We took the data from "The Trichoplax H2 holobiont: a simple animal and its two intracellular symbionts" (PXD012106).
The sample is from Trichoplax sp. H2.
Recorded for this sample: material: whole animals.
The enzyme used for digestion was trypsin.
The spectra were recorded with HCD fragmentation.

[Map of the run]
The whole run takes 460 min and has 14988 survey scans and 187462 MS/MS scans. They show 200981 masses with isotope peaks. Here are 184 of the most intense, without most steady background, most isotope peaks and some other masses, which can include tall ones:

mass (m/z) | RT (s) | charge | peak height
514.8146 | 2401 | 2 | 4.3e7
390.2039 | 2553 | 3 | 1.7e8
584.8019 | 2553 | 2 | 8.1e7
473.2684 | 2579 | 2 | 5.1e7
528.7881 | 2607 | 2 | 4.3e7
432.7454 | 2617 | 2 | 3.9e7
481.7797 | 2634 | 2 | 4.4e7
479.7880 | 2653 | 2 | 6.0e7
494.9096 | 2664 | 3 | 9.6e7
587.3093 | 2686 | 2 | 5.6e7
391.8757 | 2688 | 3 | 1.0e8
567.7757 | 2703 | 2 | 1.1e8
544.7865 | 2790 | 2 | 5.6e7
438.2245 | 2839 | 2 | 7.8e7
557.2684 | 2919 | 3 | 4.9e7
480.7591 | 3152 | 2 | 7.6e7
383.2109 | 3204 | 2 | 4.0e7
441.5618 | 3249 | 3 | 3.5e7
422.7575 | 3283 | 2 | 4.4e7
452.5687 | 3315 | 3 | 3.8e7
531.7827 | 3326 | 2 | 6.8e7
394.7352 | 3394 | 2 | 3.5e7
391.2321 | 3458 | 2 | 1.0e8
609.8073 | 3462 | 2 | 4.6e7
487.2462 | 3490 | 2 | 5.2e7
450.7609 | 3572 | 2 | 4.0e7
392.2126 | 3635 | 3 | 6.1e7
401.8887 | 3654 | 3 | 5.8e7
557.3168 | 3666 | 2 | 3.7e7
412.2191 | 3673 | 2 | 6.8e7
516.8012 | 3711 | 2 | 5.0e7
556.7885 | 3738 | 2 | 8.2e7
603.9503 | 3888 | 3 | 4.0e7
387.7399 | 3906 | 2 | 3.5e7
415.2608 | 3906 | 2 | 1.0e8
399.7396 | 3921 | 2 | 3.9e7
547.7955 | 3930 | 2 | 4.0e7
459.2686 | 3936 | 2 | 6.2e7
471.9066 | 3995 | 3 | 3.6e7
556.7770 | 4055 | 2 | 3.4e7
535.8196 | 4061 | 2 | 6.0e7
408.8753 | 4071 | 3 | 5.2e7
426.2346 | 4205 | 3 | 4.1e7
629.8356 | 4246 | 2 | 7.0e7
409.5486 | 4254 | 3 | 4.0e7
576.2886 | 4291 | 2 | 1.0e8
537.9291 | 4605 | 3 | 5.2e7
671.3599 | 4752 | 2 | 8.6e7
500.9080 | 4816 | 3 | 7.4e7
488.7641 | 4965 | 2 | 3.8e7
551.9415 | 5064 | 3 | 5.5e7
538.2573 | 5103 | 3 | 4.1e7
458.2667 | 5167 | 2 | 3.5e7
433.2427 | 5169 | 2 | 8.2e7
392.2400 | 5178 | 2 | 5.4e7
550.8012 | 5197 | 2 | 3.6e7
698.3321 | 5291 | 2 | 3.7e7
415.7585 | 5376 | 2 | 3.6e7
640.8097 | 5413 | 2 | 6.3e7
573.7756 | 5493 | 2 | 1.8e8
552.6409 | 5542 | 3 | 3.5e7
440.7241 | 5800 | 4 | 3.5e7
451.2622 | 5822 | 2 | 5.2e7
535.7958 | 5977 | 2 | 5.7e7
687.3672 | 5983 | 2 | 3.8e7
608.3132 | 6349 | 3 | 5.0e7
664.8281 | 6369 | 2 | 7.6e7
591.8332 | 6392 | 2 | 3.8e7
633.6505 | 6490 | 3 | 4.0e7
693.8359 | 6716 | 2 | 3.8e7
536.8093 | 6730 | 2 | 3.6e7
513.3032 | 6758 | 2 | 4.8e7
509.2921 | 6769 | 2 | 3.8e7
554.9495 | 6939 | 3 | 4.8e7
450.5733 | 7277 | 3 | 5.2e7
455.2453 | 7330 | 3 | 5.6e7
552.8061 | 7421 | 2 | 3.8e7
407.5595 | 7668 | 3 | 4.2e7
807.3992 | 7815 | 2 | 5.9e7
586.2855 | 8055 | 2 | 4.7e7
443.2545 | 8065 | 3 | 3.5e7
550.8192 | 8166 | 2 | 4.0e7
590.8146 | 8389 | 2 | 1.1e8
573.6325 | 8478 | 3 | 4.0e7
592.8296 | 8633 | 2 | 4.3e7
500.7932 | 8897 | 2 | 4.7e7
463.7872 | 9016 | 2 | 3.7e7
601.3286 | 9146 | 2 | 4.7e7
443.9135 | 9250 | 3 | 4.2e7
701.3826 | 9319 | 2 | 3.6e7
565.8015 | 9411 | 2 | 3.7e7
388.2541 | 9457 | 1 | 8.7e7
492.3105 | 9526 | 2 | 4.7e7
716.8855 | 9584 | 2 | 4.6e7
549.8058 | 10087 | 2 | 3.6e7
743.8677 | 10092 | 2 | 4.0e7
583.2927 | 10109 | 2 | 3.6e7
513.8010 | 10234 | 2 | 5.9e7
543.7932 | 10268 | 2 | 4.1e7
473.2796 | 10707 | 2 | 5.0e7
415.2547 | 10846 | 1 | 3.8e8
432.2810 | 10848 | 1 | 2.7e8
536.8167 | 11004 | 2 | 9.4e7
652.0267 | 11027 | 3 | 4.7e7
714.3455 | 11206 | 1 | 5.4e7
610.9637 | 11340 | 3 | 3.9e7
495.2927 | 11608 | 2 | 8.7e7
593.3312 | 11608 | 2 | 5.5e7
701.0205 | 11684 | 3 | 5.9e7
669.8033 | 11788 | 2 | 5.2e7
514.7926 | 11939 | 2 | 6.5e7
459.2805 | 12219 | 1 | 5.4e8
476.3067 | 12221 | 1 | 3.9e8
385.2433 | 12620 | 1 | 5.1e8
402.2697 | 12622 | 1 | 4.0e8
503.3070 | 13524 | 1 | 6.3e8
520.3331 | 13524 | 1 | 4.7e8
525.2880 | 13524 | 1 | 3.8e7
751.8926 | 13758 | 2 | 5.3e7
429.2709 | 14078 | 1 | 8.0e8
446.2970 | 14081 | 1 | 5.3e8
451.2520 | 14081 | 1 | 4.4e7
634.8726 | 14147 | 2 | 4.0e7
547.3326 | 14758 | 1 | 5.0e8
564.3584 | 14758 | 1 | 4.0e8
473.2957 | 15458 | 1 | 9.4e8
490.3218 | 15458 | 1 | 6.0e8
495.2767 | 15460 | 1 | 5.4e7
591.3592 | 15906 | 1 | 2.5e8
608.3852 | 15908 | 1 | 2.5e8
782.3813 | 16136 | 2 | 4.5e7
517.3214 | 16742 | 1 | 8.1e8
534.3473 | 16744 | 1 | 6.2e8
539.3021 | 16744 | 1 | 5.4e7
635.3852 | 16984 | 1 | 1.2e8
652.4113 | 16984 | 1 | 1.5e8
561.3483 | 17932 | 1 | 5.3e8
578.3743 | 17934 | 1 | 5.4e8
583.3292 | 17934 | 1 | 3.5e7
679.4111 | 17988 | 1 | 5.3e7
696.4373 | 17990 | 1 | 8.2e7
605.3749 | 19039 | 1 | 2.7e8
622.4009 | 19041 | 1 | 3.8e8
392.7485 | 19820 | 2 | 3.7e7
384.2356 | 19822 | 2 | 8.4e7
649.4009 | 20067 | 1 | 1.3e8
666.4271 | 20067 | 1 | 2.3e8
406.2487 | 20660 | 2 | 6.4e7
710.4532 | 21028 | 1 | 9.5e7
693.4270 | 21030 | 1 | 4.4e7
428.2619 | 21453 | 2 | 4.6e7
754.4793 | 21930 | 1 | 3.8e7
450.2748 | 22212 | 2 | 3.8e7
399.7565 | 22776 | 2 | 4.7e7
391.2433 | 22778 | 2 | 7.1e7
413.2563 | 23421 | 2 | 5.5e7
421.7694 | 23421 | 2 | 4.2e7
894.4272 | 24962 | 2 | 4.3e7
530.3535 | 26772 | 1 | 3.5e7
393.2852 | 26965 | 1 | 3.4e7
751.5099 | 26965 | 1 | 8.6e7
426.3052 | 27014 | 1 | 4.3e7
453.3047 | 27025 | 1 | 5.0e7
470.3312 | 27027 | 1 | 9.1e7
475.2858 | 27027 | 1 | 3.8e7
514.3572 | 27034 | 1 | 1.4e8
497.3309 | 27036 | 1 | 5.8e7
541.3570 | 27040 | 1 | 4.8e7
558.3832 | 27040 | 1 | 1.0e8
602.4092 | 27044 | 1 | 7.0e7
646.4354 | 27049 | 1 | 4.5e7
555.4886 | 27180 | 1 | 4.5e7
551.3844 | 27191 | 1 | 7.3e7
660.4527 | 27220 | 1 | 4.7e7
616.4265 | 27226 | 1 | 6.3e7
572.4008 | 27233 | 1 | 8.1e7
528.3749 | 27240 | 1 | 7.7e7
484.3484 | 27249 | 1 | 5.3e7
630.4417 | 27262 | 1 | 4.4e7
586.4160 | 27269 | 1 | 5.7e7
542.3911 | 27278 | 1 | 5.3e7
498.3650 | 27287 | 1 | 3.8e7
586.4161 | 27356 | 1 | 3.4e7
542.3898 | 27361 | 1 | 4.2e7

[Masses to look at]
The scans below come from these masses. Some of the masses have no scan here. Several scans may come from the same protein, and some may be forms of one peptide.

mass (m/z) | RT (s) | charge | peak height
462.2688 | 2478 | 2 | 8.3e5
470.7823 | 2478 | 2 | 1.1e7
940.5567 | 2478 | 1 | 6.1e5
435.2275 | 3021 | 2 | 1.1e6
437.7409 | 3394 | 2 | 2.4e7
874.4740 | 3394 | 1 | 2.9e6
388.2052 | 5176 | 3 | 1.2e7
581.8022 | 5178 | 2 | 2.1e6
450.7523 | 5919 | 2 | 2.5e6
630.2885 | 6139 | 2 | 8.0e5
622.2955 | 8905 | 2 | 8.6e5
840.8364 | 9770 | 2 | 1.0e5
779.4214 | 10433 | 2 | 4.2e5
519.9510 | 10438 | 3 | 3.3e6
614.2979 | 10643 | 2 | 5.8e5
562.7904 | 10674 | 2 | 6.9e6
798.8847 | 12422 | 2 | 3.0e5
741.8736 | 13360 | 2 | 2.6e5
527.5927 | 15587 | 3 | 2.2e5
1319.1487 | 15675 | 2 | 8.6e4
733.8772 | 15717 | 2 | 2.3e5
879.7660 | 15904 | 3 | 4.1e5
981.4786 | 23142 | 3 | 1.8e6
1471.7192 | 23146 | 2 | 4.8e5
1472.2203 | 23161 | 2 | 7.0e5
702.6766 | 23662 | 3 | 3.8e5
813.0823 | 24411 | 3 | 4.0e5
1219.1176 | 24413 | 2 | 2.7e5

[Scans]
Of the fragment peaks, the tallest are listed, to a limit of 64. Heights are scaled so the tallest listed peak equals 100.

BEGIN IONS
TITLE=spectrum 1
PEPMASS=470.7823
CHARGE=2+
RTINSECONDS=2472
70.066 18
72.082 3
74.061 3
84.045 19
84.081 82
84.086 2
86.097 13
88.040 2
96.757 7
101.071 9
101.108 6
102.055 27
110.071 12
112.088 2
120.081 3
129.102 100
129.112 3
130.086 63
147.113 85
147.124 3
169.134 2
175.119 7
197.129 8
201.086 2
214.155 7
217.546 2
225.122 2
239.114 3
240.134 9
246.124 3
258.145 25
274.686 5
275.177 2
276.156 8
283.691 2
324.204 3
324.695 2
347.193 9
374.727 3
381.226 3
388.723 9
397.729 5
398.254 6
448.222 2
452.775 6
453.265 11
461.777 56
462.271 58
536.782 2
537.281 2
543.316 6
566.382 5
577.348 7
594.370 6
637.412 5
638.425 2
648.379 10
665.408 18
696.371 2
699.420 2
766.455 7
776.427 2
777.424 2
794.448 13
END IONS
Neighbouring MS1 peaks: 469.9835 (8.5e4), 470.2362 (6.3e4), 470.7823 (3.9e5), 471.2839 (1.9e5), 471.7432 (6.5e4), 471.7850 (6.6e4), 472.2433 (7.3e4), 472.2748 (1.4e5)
Putative peptide: QLRPVAEK
Probability correct: 99%
Alternatives: -
Source protein: H(+)-transporting two-sector ATPase (TRIADDRAFT_50246, B3RW75, Trichoplax adhaerens)
Fragment annotation: 147.113 (y1 +K), 276.156 (y2 +E), 347.193 (y3 +A), 543.316 (y5 +PV), 699.420 (y6 +R), 398.254 (b3 +QLR), 594.370 (b5 +PV), 665.408 (b6 +A), 794.448 (b7 +E), 397.729 (b7(2+)), 129.102 (y1-H2O), 130.086 (y1-NH3), 258.145 (y2-H2O), 225.122 (b2-NH3), 381.226 (b3-NH3), 577.348 (b5-NH3), 648.379 (b6-NH3), 324.204 (b6-H2O(2+)), 324.695 (b6-NH3(2+)), 776.427 (b7-H2O), 777.424 (b7-NH3), 388.723 (b7-H2O(2+)), 101.071 (a1), 214.155 (a2), 566.382 (a5), 637.412 (a6), 766.455 (a7), 461.777 (parent-H2O(2+)), 462.271 (parent-NH3(2+)), 169.134 (int PV-CO), 197.129 (int PV), 201.086 (int AE), 70.066 (imm P), 72.082 (imm V), 84.045 (imm E-H2O), 84.081 (imm K-NH3), 86.097 (imm L/I), 101.108 (imm K), 102.055 (imm E), 112.088 (imm R-NH3), 129.112 (imm R)

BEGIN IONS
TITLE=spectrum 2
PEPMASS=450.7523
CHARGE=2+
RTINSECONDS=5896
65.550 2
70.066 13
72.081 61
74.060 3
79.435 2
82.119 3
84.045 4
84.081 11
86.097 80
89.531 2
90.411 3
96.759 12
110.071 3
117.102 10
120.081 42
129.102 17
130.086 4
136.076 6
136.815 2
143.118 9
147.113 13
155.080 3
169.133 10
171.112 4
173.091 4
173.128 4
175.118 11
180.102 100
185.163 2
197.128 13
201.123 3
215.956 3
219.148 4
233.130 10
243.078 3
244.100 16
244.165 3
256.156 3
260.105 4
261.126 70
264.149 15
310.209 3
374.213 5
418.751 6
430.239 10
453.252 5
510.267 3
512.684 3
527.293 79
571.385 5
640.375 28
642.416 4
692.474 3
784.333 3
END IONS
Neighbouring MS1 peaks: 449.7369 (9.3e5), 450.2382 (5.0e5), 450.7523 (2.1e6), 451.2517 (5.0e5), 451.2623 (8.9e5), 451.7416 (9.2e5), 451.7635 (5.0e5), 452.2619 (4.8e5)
Putative peptide: LM[Oxidation]LPPSAR
Probability correct: 99%
Alternatives: -
Source protein: H(+)-transporting two-sector ATPase (TRIADDRAFT_50246, B3RW75, Trichoplax adhaerens)
Fragment annotation: 175.118 (y1 +R), 430.239 (y4 +PSA), 527.293 (y5 +P), 264.149 (y5(2+)), 640.375 (y6 +L), 261.126 (b2 +LM[Oxidation]), 374.213 (b3 +L), 510.267 (y5-NH3), 197.128 (b2-CH4SO), 310.209 (b3-CH4SO), 453.252 (b4-H2O), 233.130 (a2), 418.751 (parent-CH4SO(2+)), 70.066 (imm P), 86.097 (imm L/I)

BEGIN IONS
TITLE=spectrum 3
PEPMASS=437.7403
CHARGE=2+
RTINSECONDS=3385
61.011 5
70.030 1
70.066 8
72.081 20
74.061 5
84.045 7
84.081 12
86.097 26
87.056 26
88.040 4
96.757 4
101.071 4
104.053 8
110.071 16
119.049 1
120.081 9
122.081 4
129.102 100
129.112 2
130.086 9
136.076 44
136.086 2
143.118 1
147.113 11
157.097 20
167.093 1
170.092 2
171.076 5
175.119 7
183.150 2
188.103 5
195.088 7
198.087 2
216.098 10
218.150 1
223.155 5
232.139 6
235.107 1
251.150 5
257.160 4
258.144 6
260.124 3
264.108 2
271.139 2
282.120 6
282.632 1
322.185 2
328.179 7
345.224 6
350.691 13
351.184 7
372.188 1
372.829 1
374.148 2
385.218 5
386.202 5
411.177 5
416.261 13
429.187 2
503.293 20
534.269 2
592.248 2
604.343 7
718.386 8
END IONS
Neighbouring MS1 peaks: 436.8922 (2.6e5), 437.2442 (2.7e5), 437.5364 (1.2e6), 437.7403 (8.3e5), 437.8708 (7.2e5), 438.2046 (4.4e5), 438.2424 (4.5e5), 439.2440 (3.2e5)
Putative peptide: GVNTSALGR
Probability correct: 99%
Alternatives: -
Source protein: H(+)-transporting two-sector ATPase (TRIADDRAFT_50246, B3RW75, Trichoplax adhaerens)
Fragment annotation: 175.119 (y1 +R), 232.139 (y2 +G), 345.224 (y3 +L), 416.261 (y4 +A), 503.293 (y5 +S), 604.343 (y6 +T), 718.386 (y7 +N), 157.097 (b2 +GV), 271.139 (b3 +N), 372.188 (b4 +T), 350.691 (y7-H2O(2+)), 351.184 (y7-NH3(2+)), 129.102 (a2), 188.103 (int NT-CO), 198.087 (int NT-H2O), 216.098 (int NT), 260.124 (int TSA), 72.081 (imm V), 74.061 (imm T), 86.097 (imm L/I), 87.056 (imm N), 129.112 (imm R)

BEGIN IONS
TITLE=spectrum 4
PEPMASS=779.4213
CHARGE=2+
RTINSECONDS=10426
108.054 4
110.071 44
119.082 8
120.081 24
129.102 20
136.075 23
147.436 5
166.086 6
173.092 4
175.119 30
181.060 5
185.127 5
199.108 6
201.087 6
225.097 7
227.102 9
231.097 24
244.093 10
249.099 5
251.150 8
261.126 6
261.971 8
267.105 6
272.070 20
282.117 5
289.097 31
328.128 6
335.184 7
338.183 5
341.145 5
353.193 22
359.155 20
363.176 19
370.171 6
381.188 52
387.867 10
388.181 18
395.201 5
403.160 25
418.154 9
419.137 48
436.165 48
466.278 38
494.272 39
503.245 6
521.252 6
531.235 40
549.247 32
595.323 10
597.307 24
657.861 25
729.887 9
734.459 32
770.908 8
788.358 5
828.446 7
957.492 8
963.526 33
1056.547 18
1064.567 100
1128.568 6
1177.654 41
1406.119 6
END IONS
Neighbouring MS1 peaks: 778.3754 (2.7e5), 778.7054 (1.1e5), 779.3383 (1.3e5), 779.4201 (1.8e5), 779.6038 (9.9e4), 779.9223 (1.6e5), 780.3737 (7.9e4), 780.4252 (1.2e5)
Putative peptide: VGSHITGGDIYGIIR
Probability correct: 99%
Alternatives: -
Source protein: H(+)-transporting two-sector ATPase (TRIADDRAFT_50246, B3RW75, Trichoplax adhaerens)
Fragment annotation: 175.119 (y1 +R), 734.459 (y6), 963.526 (y9 +GGD), 1064.567 (y10 +T), 1177.654 (y11 +I), 657.861 (y12(2+) +H), 729.887 (y14(2+) +GS), 381.188 (b4), 494.272 (b5 +I), 595.323 (b6 +T), 363.176 (b4-H2O), 129.102 (a2), 353.193 (a4), 466.278 (a5), 770.908 (parent-NH3(2+)), 225.097 (int SH), 251.150 (int HI), 282.117 (int GSH), 338.183 (int SHI), 395.201 (int GSHI), 110.071 (imm H), 136.075 (imm Y)

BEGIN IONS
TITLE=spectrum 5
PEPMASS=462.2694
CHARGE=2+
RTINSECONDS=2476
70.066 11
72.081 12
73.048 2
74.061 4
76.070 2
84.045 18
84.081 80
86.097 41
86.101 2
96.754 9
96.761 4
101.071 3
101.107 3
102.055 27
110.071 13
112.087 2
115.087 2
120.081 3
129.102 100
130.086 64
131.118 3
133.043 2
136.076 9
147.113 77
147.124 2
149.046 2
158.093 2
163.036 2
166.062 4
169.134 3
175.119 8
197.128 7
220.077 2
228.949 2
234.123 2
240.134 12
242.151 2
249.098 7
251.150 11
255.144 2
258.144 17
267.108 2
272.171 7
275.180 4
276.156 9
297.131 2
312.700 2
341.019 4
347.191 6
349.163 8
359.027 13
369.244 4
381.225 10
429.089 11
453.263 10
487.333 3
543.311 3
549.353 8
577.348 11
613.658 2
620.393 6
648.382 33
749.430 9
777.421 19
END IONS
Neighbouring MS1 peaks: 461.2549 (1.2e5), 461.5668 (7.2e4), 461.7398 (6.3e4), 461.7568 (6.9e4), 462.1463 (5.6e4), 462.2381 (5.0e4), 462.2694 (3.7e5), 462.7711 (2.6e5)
Relative to scan 1, this peptide measures about 17.03 Da lighter. Shared peaks include scan 1's y1, y2, y3 and y5. Shifted by that mass: that scan's b3 to 381.225, b5 to 577.348, b6 to 648.382, b7 to 777.421.
Putative peptide: [Gln->pyro-Glu]-QLRPVAEK
Probability correct: 90%
Alternatives: -
Source protein: H(+)-transporting two-sector ATPase (TRIADDRAFT_50246, B3RW75, Trichoplax adhaerens)
Fragment annotation: 147.113 (y1 +K), 276.156 (y2 +E), 347.191 (y3 +A), 543.311 (y5 +PV), 381.225 (b3 +[Gln->pyro-Glu]-QLR), 577.348 (b5 +PV), 648.382 (b6 +A), 777.421 (b7 +E), 129.102 (y1-H2O), 130.086 (y1-NH3), 258.144 (y2-H2O), 84.045 (a1), 197.128 (a2), 549.353 (a5), 749.430 (a7), 453.263 (parent-H2O(2+)), 70.066 (imm P), 72.081 (imm V), 84.081 (imm K-NH3), 86.097 (imm L/I), 101.071 (imm Q), 101.107 (imm K), 102.055 (imm E), 112.087 (imm R-NH3)

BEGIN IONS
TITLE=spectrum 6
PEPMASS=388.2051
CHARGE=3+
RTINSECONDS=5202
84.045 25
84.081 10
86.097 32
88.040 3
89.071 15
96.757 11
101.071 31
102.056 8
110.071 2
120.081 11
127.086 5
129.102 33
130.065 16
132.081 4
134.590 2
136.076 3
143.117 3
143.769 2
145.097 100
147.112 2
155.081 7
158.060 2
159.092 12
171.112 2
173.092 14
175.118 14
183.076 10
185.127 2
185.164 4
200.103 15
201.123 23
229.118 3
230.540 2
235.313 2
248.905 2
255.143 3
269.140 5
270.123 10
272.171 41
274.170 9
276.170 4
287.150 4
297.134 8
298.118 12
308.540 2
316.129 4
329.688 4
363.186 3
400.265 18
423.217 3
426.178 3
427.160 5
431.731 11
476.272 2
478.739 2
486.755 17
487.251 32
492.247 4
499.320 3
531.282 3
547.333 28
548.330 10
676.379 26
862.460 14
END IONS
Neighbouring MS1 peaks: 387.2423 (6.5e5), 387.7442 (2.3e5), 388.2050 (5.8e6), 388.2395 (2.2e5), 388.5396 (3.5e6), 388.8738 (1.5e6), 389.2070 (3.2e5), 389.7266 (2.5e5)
Putative peptide: TAQWEFKPR
Probability correct: 99%
Alternatives: -
Source protein: H(+)-transporting two-sector ATPase (TRIADDRAFT_50246, B3RW75, Trichoplax adhaerens)
Fragment annotation: 175.118 (y1 +R), 272.171 (y2 +P), 400.265 (y3 +K), 547.333 (y4 +F), 274.170 (y4(2+)), 676.379 (y5 +E), 862.460 (y6 +W), 431.731 (y6(2+)), 531.282 (y8(2+) +AQ), 173.092 (b2 +TA), 255.143 (y2-NH3), 329.688 (y5-H2O(2+)), 423.217 (y6-NH3(2+)), 486.755 (y7-H2O(2+)), 487.251 (y7-NH3(2+)), 155.081 (b2-H2O), 145.097 (a2), 200.103 (int AQ), 276.170 (int FK), 298.118 (int WE-H2O), 316.129 (int WE), 84.045 (imm E-H2O), 84.081 (imm K-NH3), 101.071 (imm Q), 102.056 (imm E), 120.081 (imm F), 159.092 (imm W)

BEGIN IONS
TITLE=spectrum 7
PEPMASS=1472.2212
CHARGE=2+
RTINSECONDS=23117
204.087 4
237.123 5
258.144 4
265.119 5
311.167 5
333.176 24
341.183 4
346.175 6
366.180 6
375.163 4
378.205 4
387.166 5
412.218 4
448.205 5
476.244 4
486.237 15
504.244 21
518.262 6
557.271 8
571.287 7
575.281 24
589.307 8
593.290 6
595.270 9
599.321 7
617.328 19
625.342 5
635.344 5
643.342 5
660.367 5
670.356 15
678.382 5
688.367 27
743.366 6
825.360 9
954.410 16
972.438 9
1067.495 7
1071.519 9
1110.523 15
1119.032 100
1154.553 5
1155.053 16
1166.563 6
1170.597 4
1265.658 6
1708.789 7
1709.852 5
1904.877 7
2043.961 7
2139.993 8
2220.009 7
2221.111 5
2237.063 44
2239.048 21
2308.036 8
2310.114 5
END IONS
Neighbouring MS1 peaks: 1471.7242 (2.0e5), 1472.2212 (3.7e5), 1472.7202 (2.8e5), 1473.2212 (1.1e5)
Putative peptide: GTVTYIAPPGNYTINDVVLETEFDGEK at M+1
Probability correct: 90%
Alternatives: -
Source protein: H(+)-transporting two-sector ATPase (TRIADDRAFT_50246, B3RW75, Trichoplax adhaerens)
Fragment annotation: 333.176 (y3 +GEK), 448.205 (y4 +D), 595.270 (y5 +F), 825.360 (y7 +TE), 954.410 (y8 +E), 1067.495 (y9 +L), 1166.563 (y10 +V), 2139.993 (y19), 2237.063 (y20 +P), 1119.032 (y20(2+)), 1154.553 (y21(2+) +A), 258.144 (b3 +GTV), 635.344 (b6 +TYI), 2220.009 (y20-NH3), 1110.523 (y20-NH3(2+)), 341.183 (b4-H2O), 504.244 (b5-H2O), 617.328 (b6-H2O), 688.367 (b7-H2O), 237.123 (int TY-CO), 265.119 (int TY), 366.180 (int PPGN), 378.205 (int TYI), 1155.053 (y21(2+) iso1)

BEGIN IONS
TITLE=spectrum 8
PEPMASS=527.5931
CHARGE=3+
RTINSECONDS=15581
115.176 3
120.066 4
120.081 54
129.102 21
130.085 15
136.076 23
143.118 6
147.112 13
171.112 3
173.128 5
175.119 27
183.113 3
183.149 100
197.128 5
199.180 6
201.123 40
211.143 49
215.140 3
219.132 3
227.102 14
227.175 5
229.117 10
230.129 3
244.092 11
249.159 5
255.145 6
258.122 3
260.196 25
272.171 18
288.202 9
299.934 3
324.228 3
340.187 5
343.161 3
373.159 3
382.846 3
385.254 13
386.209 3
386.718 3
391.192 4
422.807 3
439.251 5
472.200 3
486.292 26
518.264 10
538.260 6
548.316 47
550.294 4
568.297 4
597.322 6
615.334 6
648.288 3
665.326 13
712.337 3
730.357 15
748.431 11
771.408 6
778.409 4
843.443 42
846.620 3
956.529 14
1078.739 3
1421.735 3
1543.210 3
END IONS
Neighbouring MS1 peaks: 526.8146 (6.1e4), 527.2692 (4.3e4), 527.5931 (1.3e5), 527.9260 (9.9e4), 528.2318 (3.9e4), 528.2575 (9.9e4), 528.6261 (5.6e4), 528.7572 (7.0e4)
Putative peptide: DINEMTESIYIPR
Probability correct: 99%
Alternatives: -
Source protein: H(+)-transporting two-sector ATPase (TRIADDRAFT_50246, B3RW75, Trichoplax adhaerens)
Fragment annotation: 175.119 (y1 +R), 272.171 (y2 +P), 385.254 (y3 +I), 548.316 (y4 +Y), 748.431 (y6 +SI), 229.117 (b2 +DI), 343.161 (b3 +N), 472.200 (b4 +E), 255.145 (y2-NH3), 201.123 (a2), 136.076 (imm Y)

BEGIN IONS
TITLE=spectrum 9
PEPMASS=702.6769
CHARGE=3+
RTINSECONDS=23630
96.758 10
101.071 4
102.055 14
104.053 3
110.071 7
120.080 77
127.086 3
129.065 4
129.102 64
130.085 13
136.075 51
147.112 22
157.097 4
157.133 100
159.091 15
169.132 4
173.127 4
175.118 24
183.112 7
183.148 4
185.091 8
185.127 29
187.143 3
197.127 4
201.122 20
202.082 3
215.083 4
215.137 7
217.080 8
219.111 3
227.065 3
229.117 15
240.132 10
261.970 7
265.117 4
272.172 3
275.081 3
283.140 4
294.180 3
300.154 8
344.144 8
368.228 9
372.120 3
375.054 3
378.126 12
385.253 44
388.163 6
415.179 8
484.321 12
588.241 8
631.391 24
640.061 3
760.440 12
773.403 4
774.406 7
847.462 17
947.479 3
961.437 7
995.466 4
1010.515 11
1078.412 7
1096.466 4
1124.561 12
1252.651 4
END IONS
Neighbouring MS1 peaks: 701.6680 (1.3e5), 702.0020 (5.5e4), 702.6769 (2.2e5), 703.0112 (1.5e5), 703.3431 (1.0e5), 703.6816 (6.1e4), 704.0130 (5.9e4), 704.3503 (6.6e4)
Putative peptide: ALDDFYEKNYSEFVPLR
Probability correct: 99%
Alternatives: -
Source protein: H(+)-transporting two-sector ATPase (TRIADDRAFT_50246, B3RW75, Trichoplax adhaerens)
Fragment annotation: 175.118 (y1 +R), 385.253 (y3 +PL), 484.321 (y4 +V), 631.391 (y5 +F), 847.462 (y7 +SE), 1010.515 (y8 +Y), 1124.561 (y9 +N), 1252.651 (y10 +K), 961.437 (y15(2+)), 185.127 (b2 +AL), 300.154 (b3 +D), 415.179 (b4 +D), 368.228 (y3-NH3), 157.133 (a2), 169.132 (int VP-CO), 197.127 (int VP), 201.122 (int LD-CO), 217.080 (int SE), 229.117 (int LD), 344.144 (int LDD), 378.126 (int DDF), 102.055 (imm E), 120.080 (imm F), 136.075 (imm Y)

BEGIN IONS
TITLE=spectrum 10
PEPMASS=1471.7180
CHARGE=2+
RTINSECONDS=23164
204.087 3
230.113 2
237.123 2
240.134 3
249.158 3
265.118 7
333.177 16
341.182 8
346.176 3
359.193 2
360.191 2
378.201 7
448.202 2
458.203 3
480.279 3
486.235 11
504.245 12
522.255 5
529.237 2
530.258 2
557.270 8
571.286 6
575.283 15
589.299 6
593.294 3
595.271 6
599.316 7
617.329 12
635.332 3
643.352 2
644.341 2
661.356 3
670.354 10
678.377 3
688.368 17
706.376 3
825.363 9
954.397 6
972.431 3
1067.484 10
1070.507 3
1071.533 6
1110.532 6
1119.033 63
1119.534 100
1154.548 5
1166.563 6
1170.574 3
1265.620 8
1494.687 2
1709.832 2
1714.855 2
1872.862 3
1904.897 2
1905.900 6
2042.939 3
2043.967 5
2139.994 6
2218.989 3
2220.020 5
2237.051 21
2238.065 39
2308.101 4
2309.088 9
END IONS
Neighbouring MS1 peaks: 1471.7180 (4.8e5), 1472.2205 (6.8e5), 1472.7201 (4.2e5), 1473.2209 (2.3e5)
Putative peptide: GTVTYIAPPGNYTINDVVLETEFDGEK
Probability correct: 99%
Alternatives: -
Source protein: H(+)-transporting two-sector ATPase (TRIADDRAFT_50246, B3RW75, Trichoplax adhaerens)
Fragment annotation: 333.177 (y3 +GEK), 448.202 (y4 +D), 595.271 (y5 +F), 825.363 (y7 +TE), 954.397 (y8 +E), 1067.484 (y9 +L), 1166.563 (y10 +V), 1265.620 (y11 +V), 1494.687 (y13 +ND), 2042.939 (y18), 2139.994 (y19 +P), 1070.507 (y19(2+)), 2237.051 (y20 +P), 1119.033 (y20(2+)), 2308.101 (y21 +A), 1154.548 (y21(2+)), 359.193 (b4), 522.255 (b5 +Y), 635.332 (b6 +I), 706.376 (b7 +A), 1071.533 (b11), 2220.020 (y20-NH3), 1110.532 (y20-NH3(2+)), 240.134 (b3-H2O), 341.182 (b4-H2O), 504.245 (b5-H2O), 617.329 (b6-H2O), 688.368 (b7-H2O), 678.377 (a7), 237.123 (int TY-CO), 265.118 (int TY), 360.191 (int TYI-H2O), 378.201 (int TYI), 529.237 (int PPGNY), 1119.534 (y20(2+) iso1), 2238.065 (y20 iso1), 2309.088 (y21 iso1)

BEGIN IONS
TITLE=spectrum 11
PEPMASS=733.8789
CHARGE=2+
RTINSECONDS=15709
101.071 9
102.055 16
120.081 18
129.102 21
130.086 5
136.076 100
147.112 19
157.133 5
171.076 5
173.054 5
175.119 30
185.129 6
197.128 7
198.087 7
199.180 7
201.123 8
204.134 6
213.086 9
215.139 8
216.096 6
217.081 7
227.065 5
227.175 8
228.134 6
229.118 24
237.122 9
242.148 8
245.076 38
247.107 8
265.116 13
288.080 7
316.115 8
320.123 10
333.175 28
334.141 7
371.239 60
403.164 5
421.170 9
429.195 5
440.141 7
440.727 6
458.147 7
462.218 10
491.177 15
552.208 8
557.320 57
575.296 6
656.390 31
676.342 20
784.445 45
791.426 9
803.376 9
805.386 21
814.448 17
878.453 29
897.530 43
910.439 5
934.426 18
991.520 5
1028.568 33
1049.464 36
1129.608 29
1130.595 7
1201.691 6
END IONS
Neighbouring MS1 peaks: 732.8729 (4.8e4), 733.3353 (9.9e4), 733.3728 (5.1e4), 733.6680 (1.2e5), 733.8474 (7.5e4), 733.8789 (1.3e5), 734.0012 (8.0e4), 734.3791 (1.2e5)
Putative peptide: SSYTMLQVWPVR
Probability correct: 99%
Alternatives: -
Source protein: H(+)-transporting two-sector ATPase (TRIADDRAFT_50246, B3RW75, Trichoplax adhaerens)
Fragment annotation: 175.119 (y1 +R), 371.239 (y3 +PV), 557.320 (y4 +W), 656.390 (y5 +V), 784.445 (y6 +Q), 897.530 (y7 +L), 1028.568 (y8 +M), 1129.608 (y9 +T), 910.439 (b8), 320.123 (b3-H2O), 421.170 (b4-H2O), 552.208 (b5-H2O), 197.128 (int PV), 228.134 (int QV), 237.122 (int YT-CO), 242.148 (int LQ), 247.107 (int YT-H2O), 265.116 (int YT), 101.071 (imm Q), 136.076 (imm Y)

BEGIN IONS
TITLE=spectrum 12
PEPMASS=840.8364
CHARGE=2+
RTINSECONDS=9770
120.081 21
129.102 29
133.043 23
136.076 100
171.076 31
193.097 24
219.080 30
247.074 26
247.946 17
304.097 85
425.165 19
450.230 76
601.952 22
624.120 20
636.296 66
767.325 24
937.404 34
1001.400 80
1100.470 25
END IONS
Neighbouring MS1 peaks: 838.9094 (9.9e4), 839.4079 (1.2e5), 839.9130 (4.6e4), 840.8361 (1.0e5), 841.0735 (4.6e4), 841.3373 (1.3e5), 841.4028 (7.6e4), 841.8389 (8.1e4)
Putative peptide: DMGYNVSM[Oxidation]MADSTSR
Probability correct: 90%
Alternatives: DMGYNVSMM[Oxidation]ADSTSR - 10%
Source protein: H(+)-transporting two-sector ATPase (TRIADDRAFT_50246, B3RW75, Trichoplax adhaerens)
Fragment annotation (best match): 450.230 (y4), 636.296 (y6 +AD), 1001.400 (y9 +SM[Oxidation]M), 1100.470 (y10 +V), 247.074 (b2 +DM), 304.097 (b3 +G), 937.404 (y9-CH4SO), 219.080 (a2), 136.076 (imm Y)

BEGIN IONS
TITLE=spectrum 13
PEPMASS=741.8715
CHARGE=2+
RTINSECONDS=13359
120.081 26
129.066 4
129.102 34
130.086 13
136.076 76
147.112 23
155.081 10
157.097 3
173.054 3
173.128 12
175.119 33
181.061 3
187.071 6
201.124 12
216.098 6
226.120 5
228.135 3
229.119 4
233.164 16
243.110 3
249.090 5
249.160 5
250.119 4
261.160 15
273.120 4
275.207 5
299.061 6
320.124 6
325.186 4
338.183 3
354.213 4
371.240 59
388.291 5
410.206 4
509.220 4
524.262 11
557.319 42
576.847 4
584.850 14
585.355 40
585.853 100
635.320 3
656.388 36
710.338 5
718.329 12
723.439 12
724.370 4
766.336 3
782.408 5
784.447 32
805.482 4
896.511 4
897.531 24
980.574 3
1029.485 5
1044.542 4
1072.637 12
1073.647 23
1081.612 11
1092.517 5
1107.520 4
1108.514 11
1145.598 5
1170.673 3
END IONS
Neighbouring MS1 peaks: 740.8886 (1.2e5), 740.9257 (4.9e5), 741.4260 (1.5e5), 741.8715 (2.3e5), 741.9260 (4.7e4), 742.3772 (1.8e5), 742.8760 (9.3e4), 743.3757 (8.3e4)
Compared with scan 11, this peptide measures about 15.99 Da heavier. Shared peaks include scan 11's y1, y3, y4, y5, y6 and y7.
Putative peptide: SSYTM[Oxidation]LQVWPVR
Probability correct: 99%
Alternatives: -
Source protein: H(+)-transporting two-sector ATPase (TRIADDRAFT_50246, B3RW75, Trichoplax adhaerens)
Fragment annotation: 175.119 (y1 +R), 371.240 (y3 +PV), 557.319 (y4 +W), 656.388 (y5 +V), 784.447 (y6 +Q), 897.531 (y7 +L), 354.213 (y3-NH3), 1081.612 (y9-CH4SO), 320.124 (b3-H2O), 136.076 (imm Y)

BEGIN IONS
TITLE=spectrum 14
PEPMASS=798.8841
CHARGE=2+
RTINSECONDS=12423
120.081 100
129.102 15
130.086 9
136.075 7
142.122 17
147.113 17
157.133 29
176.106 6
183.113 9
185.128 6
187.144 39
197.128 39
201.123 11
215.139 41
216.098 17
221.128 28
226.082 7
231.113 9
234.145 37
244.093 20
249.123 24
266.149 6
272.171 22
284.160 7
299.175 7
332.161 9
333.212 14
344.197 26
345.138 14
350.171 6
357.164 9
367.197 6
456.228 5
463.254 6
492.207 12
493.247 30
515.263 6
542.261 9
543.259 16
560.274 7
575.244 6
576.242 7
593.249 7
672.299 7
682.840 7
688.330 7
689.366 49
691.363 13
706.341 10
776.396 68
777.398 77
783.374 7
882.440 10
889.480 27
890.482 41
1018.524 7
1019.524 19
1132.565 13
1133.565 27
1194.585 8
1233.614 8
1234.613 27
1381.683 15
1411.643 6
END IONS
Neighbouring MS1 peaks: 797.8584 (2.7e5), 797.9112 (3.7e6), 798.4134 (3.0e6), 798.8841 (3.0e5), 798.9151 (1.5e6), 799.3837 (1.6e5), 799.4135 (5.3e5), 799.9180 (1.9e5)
Putative peptide: DINEM[Oxidation]TESIYIPR
Probability correct: 60%
Alternatives: -
Source protein: H(+)-transporting two-sector ATPase (TRIADDRAFT_50246, B3RW75, Trichoplax adhaerens), if the peptide is right
Fragment annotation: 272.171 (y2 +PR), 201.123 (a2), 136.075 (imm Y)
Probable second peptide in the scan: ITFTNEISPVC[Carbamidomethyl]VSK (2+, m/z 797.91): 147.113 (y1), 215.139 (b2), 234.145 (y2), 333.212 (y3), 463.254 (b4), 493.247 (y4), 689.366 (y6), 706.341 (b6), 776.396 (y7), 889.480 (y8), 1018.524 (y9), 1132.565 (y10), 1233.614 (y11)

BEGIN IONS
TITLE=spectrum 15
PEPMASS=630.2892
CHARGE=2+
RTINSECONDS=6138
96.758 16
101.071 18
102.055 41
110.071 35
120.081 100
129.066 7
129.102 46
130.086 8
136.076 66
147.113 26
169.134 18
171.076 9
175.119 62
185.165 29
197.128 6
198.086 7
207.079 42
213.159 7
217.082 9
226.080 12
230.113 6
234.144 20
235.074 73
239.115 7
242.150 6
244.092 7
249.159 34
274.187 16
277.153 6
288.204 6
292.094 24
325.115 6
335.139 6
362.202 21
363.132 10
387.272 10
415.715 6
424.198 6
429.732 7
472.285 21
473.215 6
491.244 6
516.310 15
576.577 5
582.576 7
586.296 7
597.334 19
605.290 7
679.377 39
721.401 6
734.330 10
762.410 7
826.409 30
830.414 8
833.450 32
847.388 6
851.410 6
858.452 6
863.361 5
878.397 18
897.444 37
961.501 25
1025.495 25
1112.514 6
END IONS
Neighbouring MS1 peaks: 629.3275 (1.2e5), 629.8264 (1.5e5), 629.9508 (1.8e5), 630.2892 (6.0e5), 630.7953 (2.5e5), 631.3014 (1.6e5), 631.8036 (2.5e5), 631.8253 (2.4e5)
Putative peptide: M[Oxidation]SGAAM[Oxidation]YELVR
Probability correct: 99%
Alternatives: -
Source protein: H(+)-transporting two-sector ATPase (TRIADDRAFT_50246, B3RW75, Trichoplax adhaerens)
Fragment annotation: 175.119 (y1 +R), 274.187 (y2 +V), 387.272 (y3 +L), 516.310 (y4 +E), 679.377 (y5 +Y), 826.409 (y6 +M[Oxidation]), 897.444 (y7 +A), 1025.495 (y9 +GA), 235.074 (b2 +M[Oxidation]S), 292.094 (b3 +G), 363.132 (b4 +A), 762.410 (y6-CH4SO), 833.450 (y7-CH4SO), 961.501 (y9-CH4SO), 171.076 (b2-CH4SO), 207.079 (a2), 335.139 (a4), 102.055 (imm E), 136.076 (imm Y)

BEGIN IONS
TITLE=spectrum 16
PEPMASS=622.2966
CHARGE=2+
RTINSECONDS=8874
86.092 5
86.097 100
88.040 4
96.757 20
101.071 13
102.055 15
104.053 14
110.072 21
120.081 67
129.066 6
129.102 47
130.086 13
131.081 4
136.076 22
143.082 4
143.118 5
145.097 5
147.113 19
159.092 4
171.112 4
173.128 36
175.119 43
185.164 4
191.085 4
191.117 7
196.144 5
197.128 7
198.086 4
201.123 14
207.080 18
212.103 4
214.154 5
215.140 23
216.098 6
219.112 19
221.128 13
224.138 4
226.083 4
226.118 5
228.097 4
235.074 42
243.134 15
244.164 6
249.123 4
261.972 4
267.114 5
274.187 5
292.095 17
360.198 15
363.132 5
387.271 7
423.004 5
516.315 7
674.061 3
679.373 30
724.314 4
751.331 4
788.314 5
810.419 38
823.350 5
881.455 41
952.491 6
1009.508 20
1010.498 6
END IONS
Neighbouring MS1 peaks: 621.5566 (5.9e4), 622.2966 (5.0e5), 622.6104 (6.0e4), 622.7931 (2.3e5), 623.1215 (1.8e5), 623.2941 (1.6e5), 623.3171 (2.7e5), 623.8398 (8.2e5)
Against scan 15, the neutral mass is about 15.99 Da lighter. Recurring here: scan 15's b2, b3, b4, y1, y2, y3, y4 and y5. Moved by the same mass: that scan's y6 to 810.419, y7 to 881.455, y9 to 1009.508.
Putative peptide: M[Oxidation]SGAAMYELVR
Probability correct: 99%
Alternatives: -
Source protein: H(+)-transporting two-sector ATPase (TRIADDRAFT_50246, B3RW75, Trichoplax adhaerens)
Fragment annotation: 175.119 (y1 +R), 274.187 (y2 +V), 387.271 (y3 +L), 516.315 (y4 +E), 679.373 (y5 +Y), 810.419 (y6 +M), 881.455 (y7 +A), 952.491 (y8 +A), 1009.508 (y9 +G), 235.074 (b2 +M[Oxidation]S), 292.095 (b3 +G), 363.132 (b4 +A), 228.097 (b3-CH4SO), 207.080 (a2), 101.071 (int GA-CO), 129.066 (int GA), 143.082 (int AA), 198.086 (int SGA-H2O), 215.140 (int EL-CO), 216.098 (int SGA), 243.134 (int EL), 86.097 (imm L/I), 102.055 (imm E), 104.053 (imm M), 136.076 (imm Y)

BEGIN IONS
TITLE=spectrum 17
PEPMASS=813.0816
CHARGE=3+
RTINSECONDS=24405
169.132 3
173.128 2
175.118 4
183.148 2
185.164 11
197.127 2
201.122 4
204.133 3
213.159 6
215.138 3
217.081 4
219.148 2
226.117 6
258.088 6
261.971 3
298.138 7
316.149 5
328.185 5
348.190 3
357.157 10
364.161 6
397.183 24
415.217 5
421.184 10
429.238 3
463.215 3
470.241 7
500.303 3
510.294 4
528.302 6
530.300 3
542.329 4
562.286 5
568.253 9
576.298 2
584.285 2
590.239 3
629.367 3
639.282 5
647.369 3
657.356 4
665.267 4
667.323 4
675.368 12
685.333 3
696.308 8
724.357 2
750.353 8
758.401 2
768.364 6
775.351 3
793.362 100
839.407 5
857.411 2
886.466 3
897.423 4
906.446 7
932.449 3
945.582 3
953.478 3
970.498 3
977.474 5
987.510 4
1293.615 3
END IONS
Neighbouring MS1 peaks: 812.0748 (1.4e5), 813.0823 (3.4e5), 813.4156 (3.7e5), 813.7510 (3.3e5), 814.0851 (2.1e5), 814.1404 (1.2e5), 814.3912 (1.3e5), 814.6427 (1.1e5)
Putative peptide: VLDSLFPC[Carbamidomethyl]VLGGTTAIPGAFGC[Carbamidomethyl]GK
Probability correct: 99%
Alternatives: -
Source protein: H(+)-transporting two-sector ATPase (TRIADDRAFT_50246, B3RW75, Trichoplax adhaerens)
Fragment annotation: 204.133 (y2 +GK), 364.161 (y3 +C[Carbamidomethyl]), 421.184 (y4 +G), 568.253 (y5 +F), 639.282 (y6 +A), 696.308 (y7 +G), 793.362 (y8 +P), 397.183 (y8(2+)), 906.446 (y9 +I), 977.474 (y10 +A), 1293.615 (y14), 213.159 (b2 +VL), 328.185 (b3 +D), 415.217 (b4 +S), 528.302 (b5 +L), 675.368 (b6 +F), 932.449 (b8 +PC[Carbamidomethyl]), 510.294 (b5-H2O), 657.356 (b6-H2O), 185.164 (a2), 500.303 (a5), 647.369 (a6), 173.128 (int SL-CO), 201.122 (int SL), 226.117 (int PGA), 258.088 (int PC[Carbamidomethyl]), 298.138 (int LDS-H2O), 316.149 (int LDS), 348.190 (int SLF), 357.157 (int PC[Carbamidomethyl]V), 463.215 (int DSLF), 470.241 (int PC[Carbamidomethyl]VL), 584.285 (int PC[Carbamidomethyl]VLGG), 590.239 (int PGAFGC[Carbamidomethyl])

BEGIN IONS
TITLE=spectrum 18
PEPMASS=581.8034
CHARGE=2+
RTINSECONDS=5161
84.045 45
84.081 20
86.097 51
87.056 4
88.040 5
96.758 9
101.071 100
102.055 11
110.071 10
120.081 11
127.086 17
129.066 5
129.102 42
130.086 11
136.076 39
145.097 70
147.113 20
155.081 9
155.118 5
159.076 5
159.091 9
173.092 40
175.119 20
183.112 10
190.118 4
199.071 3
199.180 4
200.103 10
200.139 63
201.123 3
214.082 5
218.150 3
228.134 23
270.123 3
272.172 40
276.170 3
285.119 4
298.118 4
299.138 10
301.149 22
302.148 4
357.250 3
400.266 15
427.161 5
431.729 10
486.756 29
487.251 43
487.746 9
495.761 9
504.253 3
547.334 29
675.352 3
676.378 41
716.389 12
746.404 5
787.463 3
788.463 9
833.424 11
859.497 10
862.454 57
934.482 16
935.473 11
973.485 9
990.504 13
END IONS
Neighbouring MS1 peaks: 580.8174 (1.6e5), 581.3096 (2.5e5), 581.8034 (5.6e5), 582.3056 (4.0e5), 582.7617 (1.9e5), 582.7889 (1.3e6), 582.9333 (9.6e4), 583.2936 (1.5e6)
Same neutral mass as scan 6, at another charge. Shared peaks include scan 6's b2, y1, y2, y3, y4, y5, y6 and y6(2+).
Putative peptide: TAQWEFKPR
Probability correct: 99%
Alternatives: -
Source protein: H(+)-transporting two-sector ATPase (TRIADDRAFT_50246, B3RW75, Trichoplax adhaerens)
Fragment annotation: 175.119 (y1 +R), 272.172 (y2 +P), 400.266 (y3 +K), 547.334 (y4 +F), 676.378 (y5 +E), 862.454 (y6 +W), 431.729 (y6(2+)), 990.504 (y7 +Q), 495.761 (y7(2+)), 173.092 (b2 +TA), 301.149 (b3 +Q), 973.485 (y7-NH3), 486.756 (y7-H2O(2+)), 487.251 (y7-NH3(2+)), 155.081 (b2-H2O), 145.097 (a2), 200.103 (int AQ), 276.170 (int FK), 84.045 (imm E-H2O), 84.081 (imm K-NH3), 101.071 (imm Q), 102.055 (imm E), 120.081 (imm F), 159.091 (imm W)

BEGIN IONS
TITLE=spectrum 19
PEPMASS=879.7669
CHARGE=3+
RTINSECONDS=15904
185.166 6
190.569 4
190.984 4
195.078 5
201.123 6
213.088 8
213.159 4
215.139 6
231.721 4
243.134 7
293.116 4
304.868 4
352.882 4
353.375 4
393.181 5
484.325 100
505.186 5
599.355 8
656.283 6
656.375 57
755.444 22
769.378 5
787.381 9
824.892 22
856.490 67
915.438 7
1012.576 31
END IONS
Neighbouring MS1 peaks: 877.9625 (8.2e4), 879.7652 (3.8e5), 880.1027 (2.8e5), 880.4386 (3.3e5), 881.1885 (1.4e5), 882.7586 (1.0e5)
Putative peptide: LEGDSATIQTYEETSGVTVGDPVLR
Probability correct: 90%
Alternatives: -
Source protein: H(+)-transporting two-sector ATPase (TRIADDRAFT_50246, B3RW75, Trichoplax adhaerens)
Fragment annotation: 484.325 (y4), 599.355 (y5 +D), 656.375 (y6 +G), 755.444 (y7 +V), 856.490 (y8 +T), 1012.576 (y10 +GV), 243.134 (b2 +LE), 787.381 (b8), 915.438 (b9 +Q), 656.283 (b7-H2O), 769.378 (b8-H2O), 215.139 (a2), 185.166 (int VL-CO), 201.123 (int VT), 213.088 (int DP), 213.159 (int VL)

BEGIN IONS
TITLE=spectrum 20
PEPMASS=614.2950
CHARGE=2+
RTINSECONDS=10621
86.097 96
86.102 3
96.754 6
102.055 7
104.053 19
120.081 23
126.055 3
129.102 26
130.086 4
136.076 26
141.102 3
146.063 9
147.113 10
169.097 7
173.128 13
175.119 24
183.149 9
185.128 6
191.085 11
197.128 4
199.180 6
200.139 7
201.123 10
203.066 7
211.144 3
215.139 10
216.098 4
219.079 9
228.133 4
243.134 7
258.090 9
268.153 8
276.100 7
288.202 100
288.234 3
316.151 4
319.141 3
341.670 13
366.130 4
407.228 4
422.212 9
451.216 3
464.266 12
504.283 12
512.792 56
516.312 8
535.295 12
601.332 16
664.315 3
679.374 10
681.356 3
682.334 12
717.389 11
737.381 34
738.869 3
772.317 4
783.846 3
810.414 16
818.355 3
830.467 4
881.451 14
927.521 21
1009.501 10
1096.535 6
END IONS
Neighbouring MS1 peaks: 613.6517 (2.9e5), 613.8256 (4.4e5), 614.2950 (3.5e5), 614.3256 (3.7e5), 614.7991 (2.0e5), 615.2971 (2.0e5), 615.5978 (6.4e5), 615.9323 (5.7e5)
Compared with scan 16, the neutral mass is about 16.00 Da lighter. Shared peaks include scan 16's y1, y4, y5, y6, y7 and y9. Moved by the same mass: scan 16's b3 to 276.100.
Putative peptide: MSGAAMYELVR
Probability correct: 99%
Alternatives: -
Source protein: H(+)-transporting two-sector ATPase (TRIADDRAFT_50246, B3RW75, Trichoplax adhaerens)
Fragment annotation: 175.119 (y1 +R), 516.312 (y4 +ELV), 679.374 (y5 +Y), 810.414 (y6 +M), 881.451 (y7 +A), 1009.501 (y9 +GA), 1096.535 (y10 +S), 219.079 (b2 +MS), 276.100 (b3 +G), 258.090 (b3-H2O), 191.085 (a2), 216.098 (int SGA), 86.097 (imm L/I), 102.055 (imm E), 104.053 (imm M), 136.076 (imm Y)
Probable second peptide in the scan: LSDYFPPPYK (2+, m/z 613.81): 147.113 (y1), 201.123 (b2), 316.151 (b3), 407.228 (y3), 504.283 (y4), 601.332 (y5)

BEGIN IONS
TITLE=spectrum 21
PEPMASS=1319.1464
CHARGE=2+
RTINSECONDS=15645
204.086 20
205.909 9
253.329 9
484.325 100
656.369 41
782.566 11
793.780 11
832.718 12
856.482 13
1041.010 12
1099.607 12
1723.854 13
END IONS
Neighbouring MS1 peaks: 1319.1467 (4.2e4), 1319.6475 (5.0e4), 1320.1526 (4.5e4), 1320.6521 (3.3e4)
Same neutral mass as scan 19, in a different charge state, but 4 min earlier. Shared peaks include scan 19's y4, y6 and y8.
Putative peptide: LEGDSATIQTYEETSGVTVGDPVLR
Probability correct: 60%
Alternatives: -
Source protein: H(+)-transporting two-sector ATPase (TRIADDRAFT_50246, B3RW75, Trichoplax adhaerens), if the peptide is right
Fragment annotation: 484.325 (y4), 656.369 (y6 +GD), 856.482 (y8 +TV), 1099.607 (y11 +SGV)

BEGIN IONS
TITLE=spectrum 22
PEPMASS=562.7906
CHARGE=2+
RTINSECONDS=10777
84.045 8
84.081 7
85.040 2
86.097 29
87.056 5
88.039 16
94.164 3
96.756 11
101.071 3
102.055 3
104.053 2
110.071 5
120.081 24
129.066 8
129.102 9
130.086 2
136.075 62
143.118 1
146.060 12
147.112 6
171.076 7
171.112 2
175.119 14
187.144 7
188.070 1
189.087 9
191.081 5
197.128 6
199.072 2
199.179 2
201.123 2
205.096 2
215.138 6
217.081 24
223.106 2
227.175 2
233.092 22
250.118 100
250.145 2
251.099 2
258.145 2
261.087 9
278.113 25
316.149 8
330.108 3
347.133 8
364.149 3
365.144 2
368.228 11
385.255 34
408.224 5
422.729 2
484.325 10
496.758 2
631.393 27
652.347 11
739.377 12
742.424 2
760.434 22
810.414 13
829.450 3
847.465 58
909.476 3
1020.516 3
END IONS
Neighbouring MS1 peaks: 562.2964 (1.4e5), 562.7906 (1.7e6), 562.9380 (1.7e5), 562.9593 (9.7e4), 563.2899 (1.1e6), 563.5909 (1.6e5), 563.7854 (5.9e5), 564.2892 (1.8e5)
Relative to scan 9, this peptide measures about 981.44 Da lighter. Shared peaks include that scan's y1, y3, y4, y5 and y7.
Putative peptide: NYSEFVPLR
Probability correct: 99%
Alternatives: -
Source protein: H(+)-transporting two-sector ATPase (TRIADDRAFT_50246, B3RW75, Trichoplax adhaerens)
Fragment annotation: 175.119 (y1 +R), 385.255 (y3 +PL), 484.325 (y4 +V), 631.393 (y5 +F), 760.434 (y6 +E), 847.465 (y7 +S), 278.113 (b2 +NY), 365.144 (b3 +S), 368.228 (y3-NH3), 742.424 (y6-H2O), 829.450 (y7-H2O), 496.758 (y8-H2O(2+)), 261.087 (b2-NH3), 347.133 (b3-H2O), 87.056 (a1), 250.118 (a2), 189.087 (int SE-CO), 197.128 (int VP), 199.072 (int SE-H2O), 217.081 (int SE), 364.149 (int SEF), 84.045 (imm E-H2O), 86.097 (imm L/I), 102.055 (imm E), 120.081 (imm F), 136.075 (imm Y)

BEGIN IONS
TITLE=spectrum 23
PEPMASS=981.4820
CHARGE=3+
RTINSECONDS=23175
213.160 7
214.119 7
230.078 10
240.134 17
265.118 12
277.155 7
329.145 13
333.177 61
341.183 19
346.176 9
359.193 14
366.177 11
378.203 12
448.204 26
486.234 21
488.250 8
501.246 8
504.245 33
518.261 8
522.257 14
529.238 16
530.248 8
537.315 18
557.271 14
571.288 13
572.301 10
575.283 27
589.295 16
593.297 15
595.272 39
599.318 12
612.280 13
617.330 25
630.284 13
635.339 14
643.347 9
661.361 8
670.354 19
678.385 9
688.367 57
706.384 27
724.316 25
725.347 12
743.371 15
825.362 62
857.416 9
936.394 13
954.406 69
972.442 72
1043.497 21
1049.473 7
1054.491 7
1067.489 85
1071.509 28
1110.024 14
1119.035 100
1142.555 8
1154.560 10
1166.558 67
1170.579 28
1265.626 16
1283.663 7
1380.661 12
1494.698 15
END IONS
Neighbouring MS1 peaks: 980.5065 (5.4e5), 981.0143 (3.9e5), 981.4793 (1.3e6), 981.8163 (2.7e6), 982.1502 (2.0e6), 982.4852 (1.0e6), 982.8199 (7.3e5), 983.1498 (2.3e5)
The same neutral mass as scan 10, at another charge and at about the same time. The peaks in common include that scan's y7, y8, y9, y10, y11, y13, y20(2+) and y21(2+).
Putative peptide: GTVTYIAPPGNYTINDVVLETEFDGEK
Probability correct: 99%
Alternatives: -
Source protein: H(+)-transporting two-sector ATPase (TRIADDRAFT_50246, B3RW75, Trichoplax adhaerens)
Fragment annotation: 333.177 (y3 +GEK), 448.204 (y4 +D), 595.272 (y5 +F), 724.316 (y6 +E), 825.362 (y7 +T), 954.406 (y8 +E), 1067.489 (y9 +L), 1166.558 (y10 +V), 1265.626 (y11 +V), 1380.661 (y12 +D), 1494.698 (y13 +N), 1119.035 (y20(2+)), 1154.560 (y21(2+) +A), 359.193 (b4), 522.257 (b5 +Y), 635.339 (b6 +I), 706.384 (b7 +A), 936.394 (y8-H2O), 1049.473 (y9-H2O), 1110.024 (y20-H2O(2+)), 240.134 (b3-H2O), 341.183 (b4-H2O), 504.245 (b5-H2O), 617.330 (b6-H2O), 688.367 (b7-H2O), 678.385 (a7), 213.160 (int VL), 230.078 (int ND), 265.118 (int TY), 277.155 (int YI), 329.145 (int NDV), 366.177 (int PPGN), 378.203 (int TYI), 529.238 (int PPGNY), 630.284 (int PPGNYT)

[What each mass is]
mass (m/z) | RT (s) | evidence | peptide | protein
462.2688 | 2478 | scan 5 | [Gln->pyro-Glu]-QLRPVAEK | H(+)-transporting two-sector ATPase (B3RW75)
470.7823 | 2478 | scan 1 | QLRPVAEK | H(+)-transporting two-sector ATPase (B3RW75)
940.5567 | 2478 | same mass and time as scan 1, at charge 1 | QLRPVAEK | H(+)-transporting two-sector ATPase (B3RW75)
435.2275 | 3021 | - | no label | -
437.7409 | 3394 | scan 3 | GVNTSALGR | H(+)-transporting two-sector ATPase (B3RW75)
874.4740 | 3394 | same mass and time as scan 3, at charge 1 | GVNTSALGR | H(+)-transporting two-sector ATPase (B3RW75)
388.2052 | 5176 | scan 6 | TAQWEFKPR | H(+)-transporting two-sector ATPase (B3RW75)
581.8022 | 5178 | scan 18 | TAQWEFKPR | H(+)-transporting two-sector ATPase (B3RW75)
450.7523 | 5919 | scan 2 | LM[Oxidation]LPPSAR | H(+)-transporting two-sector ATPase (B3RW75)
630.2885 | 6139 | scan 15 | M[Oxidation]SGAAM[Oxidation]YELVR | H(+)-transporting two-sector ATPase (B3RW75)
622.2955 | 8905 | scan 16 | M[Oxidation]SGAAMYELVR | H(+)-transporting two-sector ATPase (B3RW75)
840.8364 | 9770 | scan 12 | DMGYNVSM[Oxidation]MADSTSR (site uncertain) | H(+)-transporting two-sector ATPase (B3RW75)
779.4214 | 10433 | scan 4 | VGSHITGGDIYGIIR | H(+)-transporting two-sector ATPase (B3RW75)
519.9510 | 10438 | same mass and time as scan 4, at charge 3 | VGSHITGGDIYGIIR | H(+)-transporting two-sector ATPase (B3RW75)
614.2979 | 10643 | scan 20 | MSGAAMYELVR | H(+)-transporting two-sector ATPase (B3RW75)
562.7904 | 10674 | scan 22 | NYSEFVPLR | H(+)-transporting two-sector ATPase (B3RW75)
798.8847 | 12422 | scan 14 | DINEM[Oxidation]TESIYIPR (uncertain) | H(+)-transporting two-sector ATPase (B3RW75), if the peptide is right
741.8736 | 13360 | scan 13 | SSYTM[Oxidation]LQVWPVR | H(+)-transporting two-sector ATPase (B3RW75)
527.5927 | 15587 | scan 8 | DINEMTESIYIPR | H(+)-transporting two-sector ATPase (B3RW75)
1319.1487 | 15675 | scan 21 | LEGDSATIQTYEETSGVTVGDPVLR (uncertain) | H(+)-transporting two-sector ATPase (B3RW75), if the peptide is right
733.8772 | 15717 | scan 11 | SSYTMLQVWPVR | H(+)-transporting two-sector ATPase (B3RW75)
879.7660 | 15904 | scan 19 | LEGDSATIQTYEETSGVTVGDPVLR | H(+)-transporting two-sector ATPase (B3RW75)
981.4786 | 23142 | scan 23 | GTVTYIAPPGNYTINDVVLETEFDGEK | H(+)-transporting two-sector ATPase (B3RW75)
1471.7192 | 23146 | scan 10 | GTVTYIAPPGNYTINDVVLETEFDGEK | H(+)-transporting two-sector ATPase (B3RW75)
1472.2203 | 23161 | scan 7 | GTVTYIAPPGNYTINDVVLETEFDGEK at M+1 | H(+)-transporting two-sector ATPase (B3RW75)
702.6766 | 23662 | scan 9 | ALDDFYEKNYSEFVPLR | H(+)-transporting two-sector ATPase (B3RW75)
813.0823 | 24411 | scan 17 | VLDSLFPC[Carbamidomethyl]VLGGTTAIPGAFGC[Carbamidomethyl]GK | H(+)-transporting two-sector ATPase (B3RW75)
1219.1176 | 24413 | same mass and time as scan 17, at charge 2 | VLDSLFPC[Carbamidomethyl]VLGGTTAIPGAFGC[Carbamidomethyl]GK | H(+)-transporting two-sector ATPase (B3RW75)

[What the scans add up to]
- Scans 1, 2, 3, 4, 5, 6, 7, 8, 9, 10, 11, 12, 13, 15, 16, 17, 18, 19, 20, 22 and 23: 14 peptides of H(+)-transporting two-sector ATPase (TRIADDRAFT_50246, B3RW75, Trichoplax adhaerens). These scans cover residues 18-28, 41-65, 89-119, 123-137, 146-200, 213-236, 319-333 and 440-456 of its 597 residues. Scans 14 and 21 may belong here too.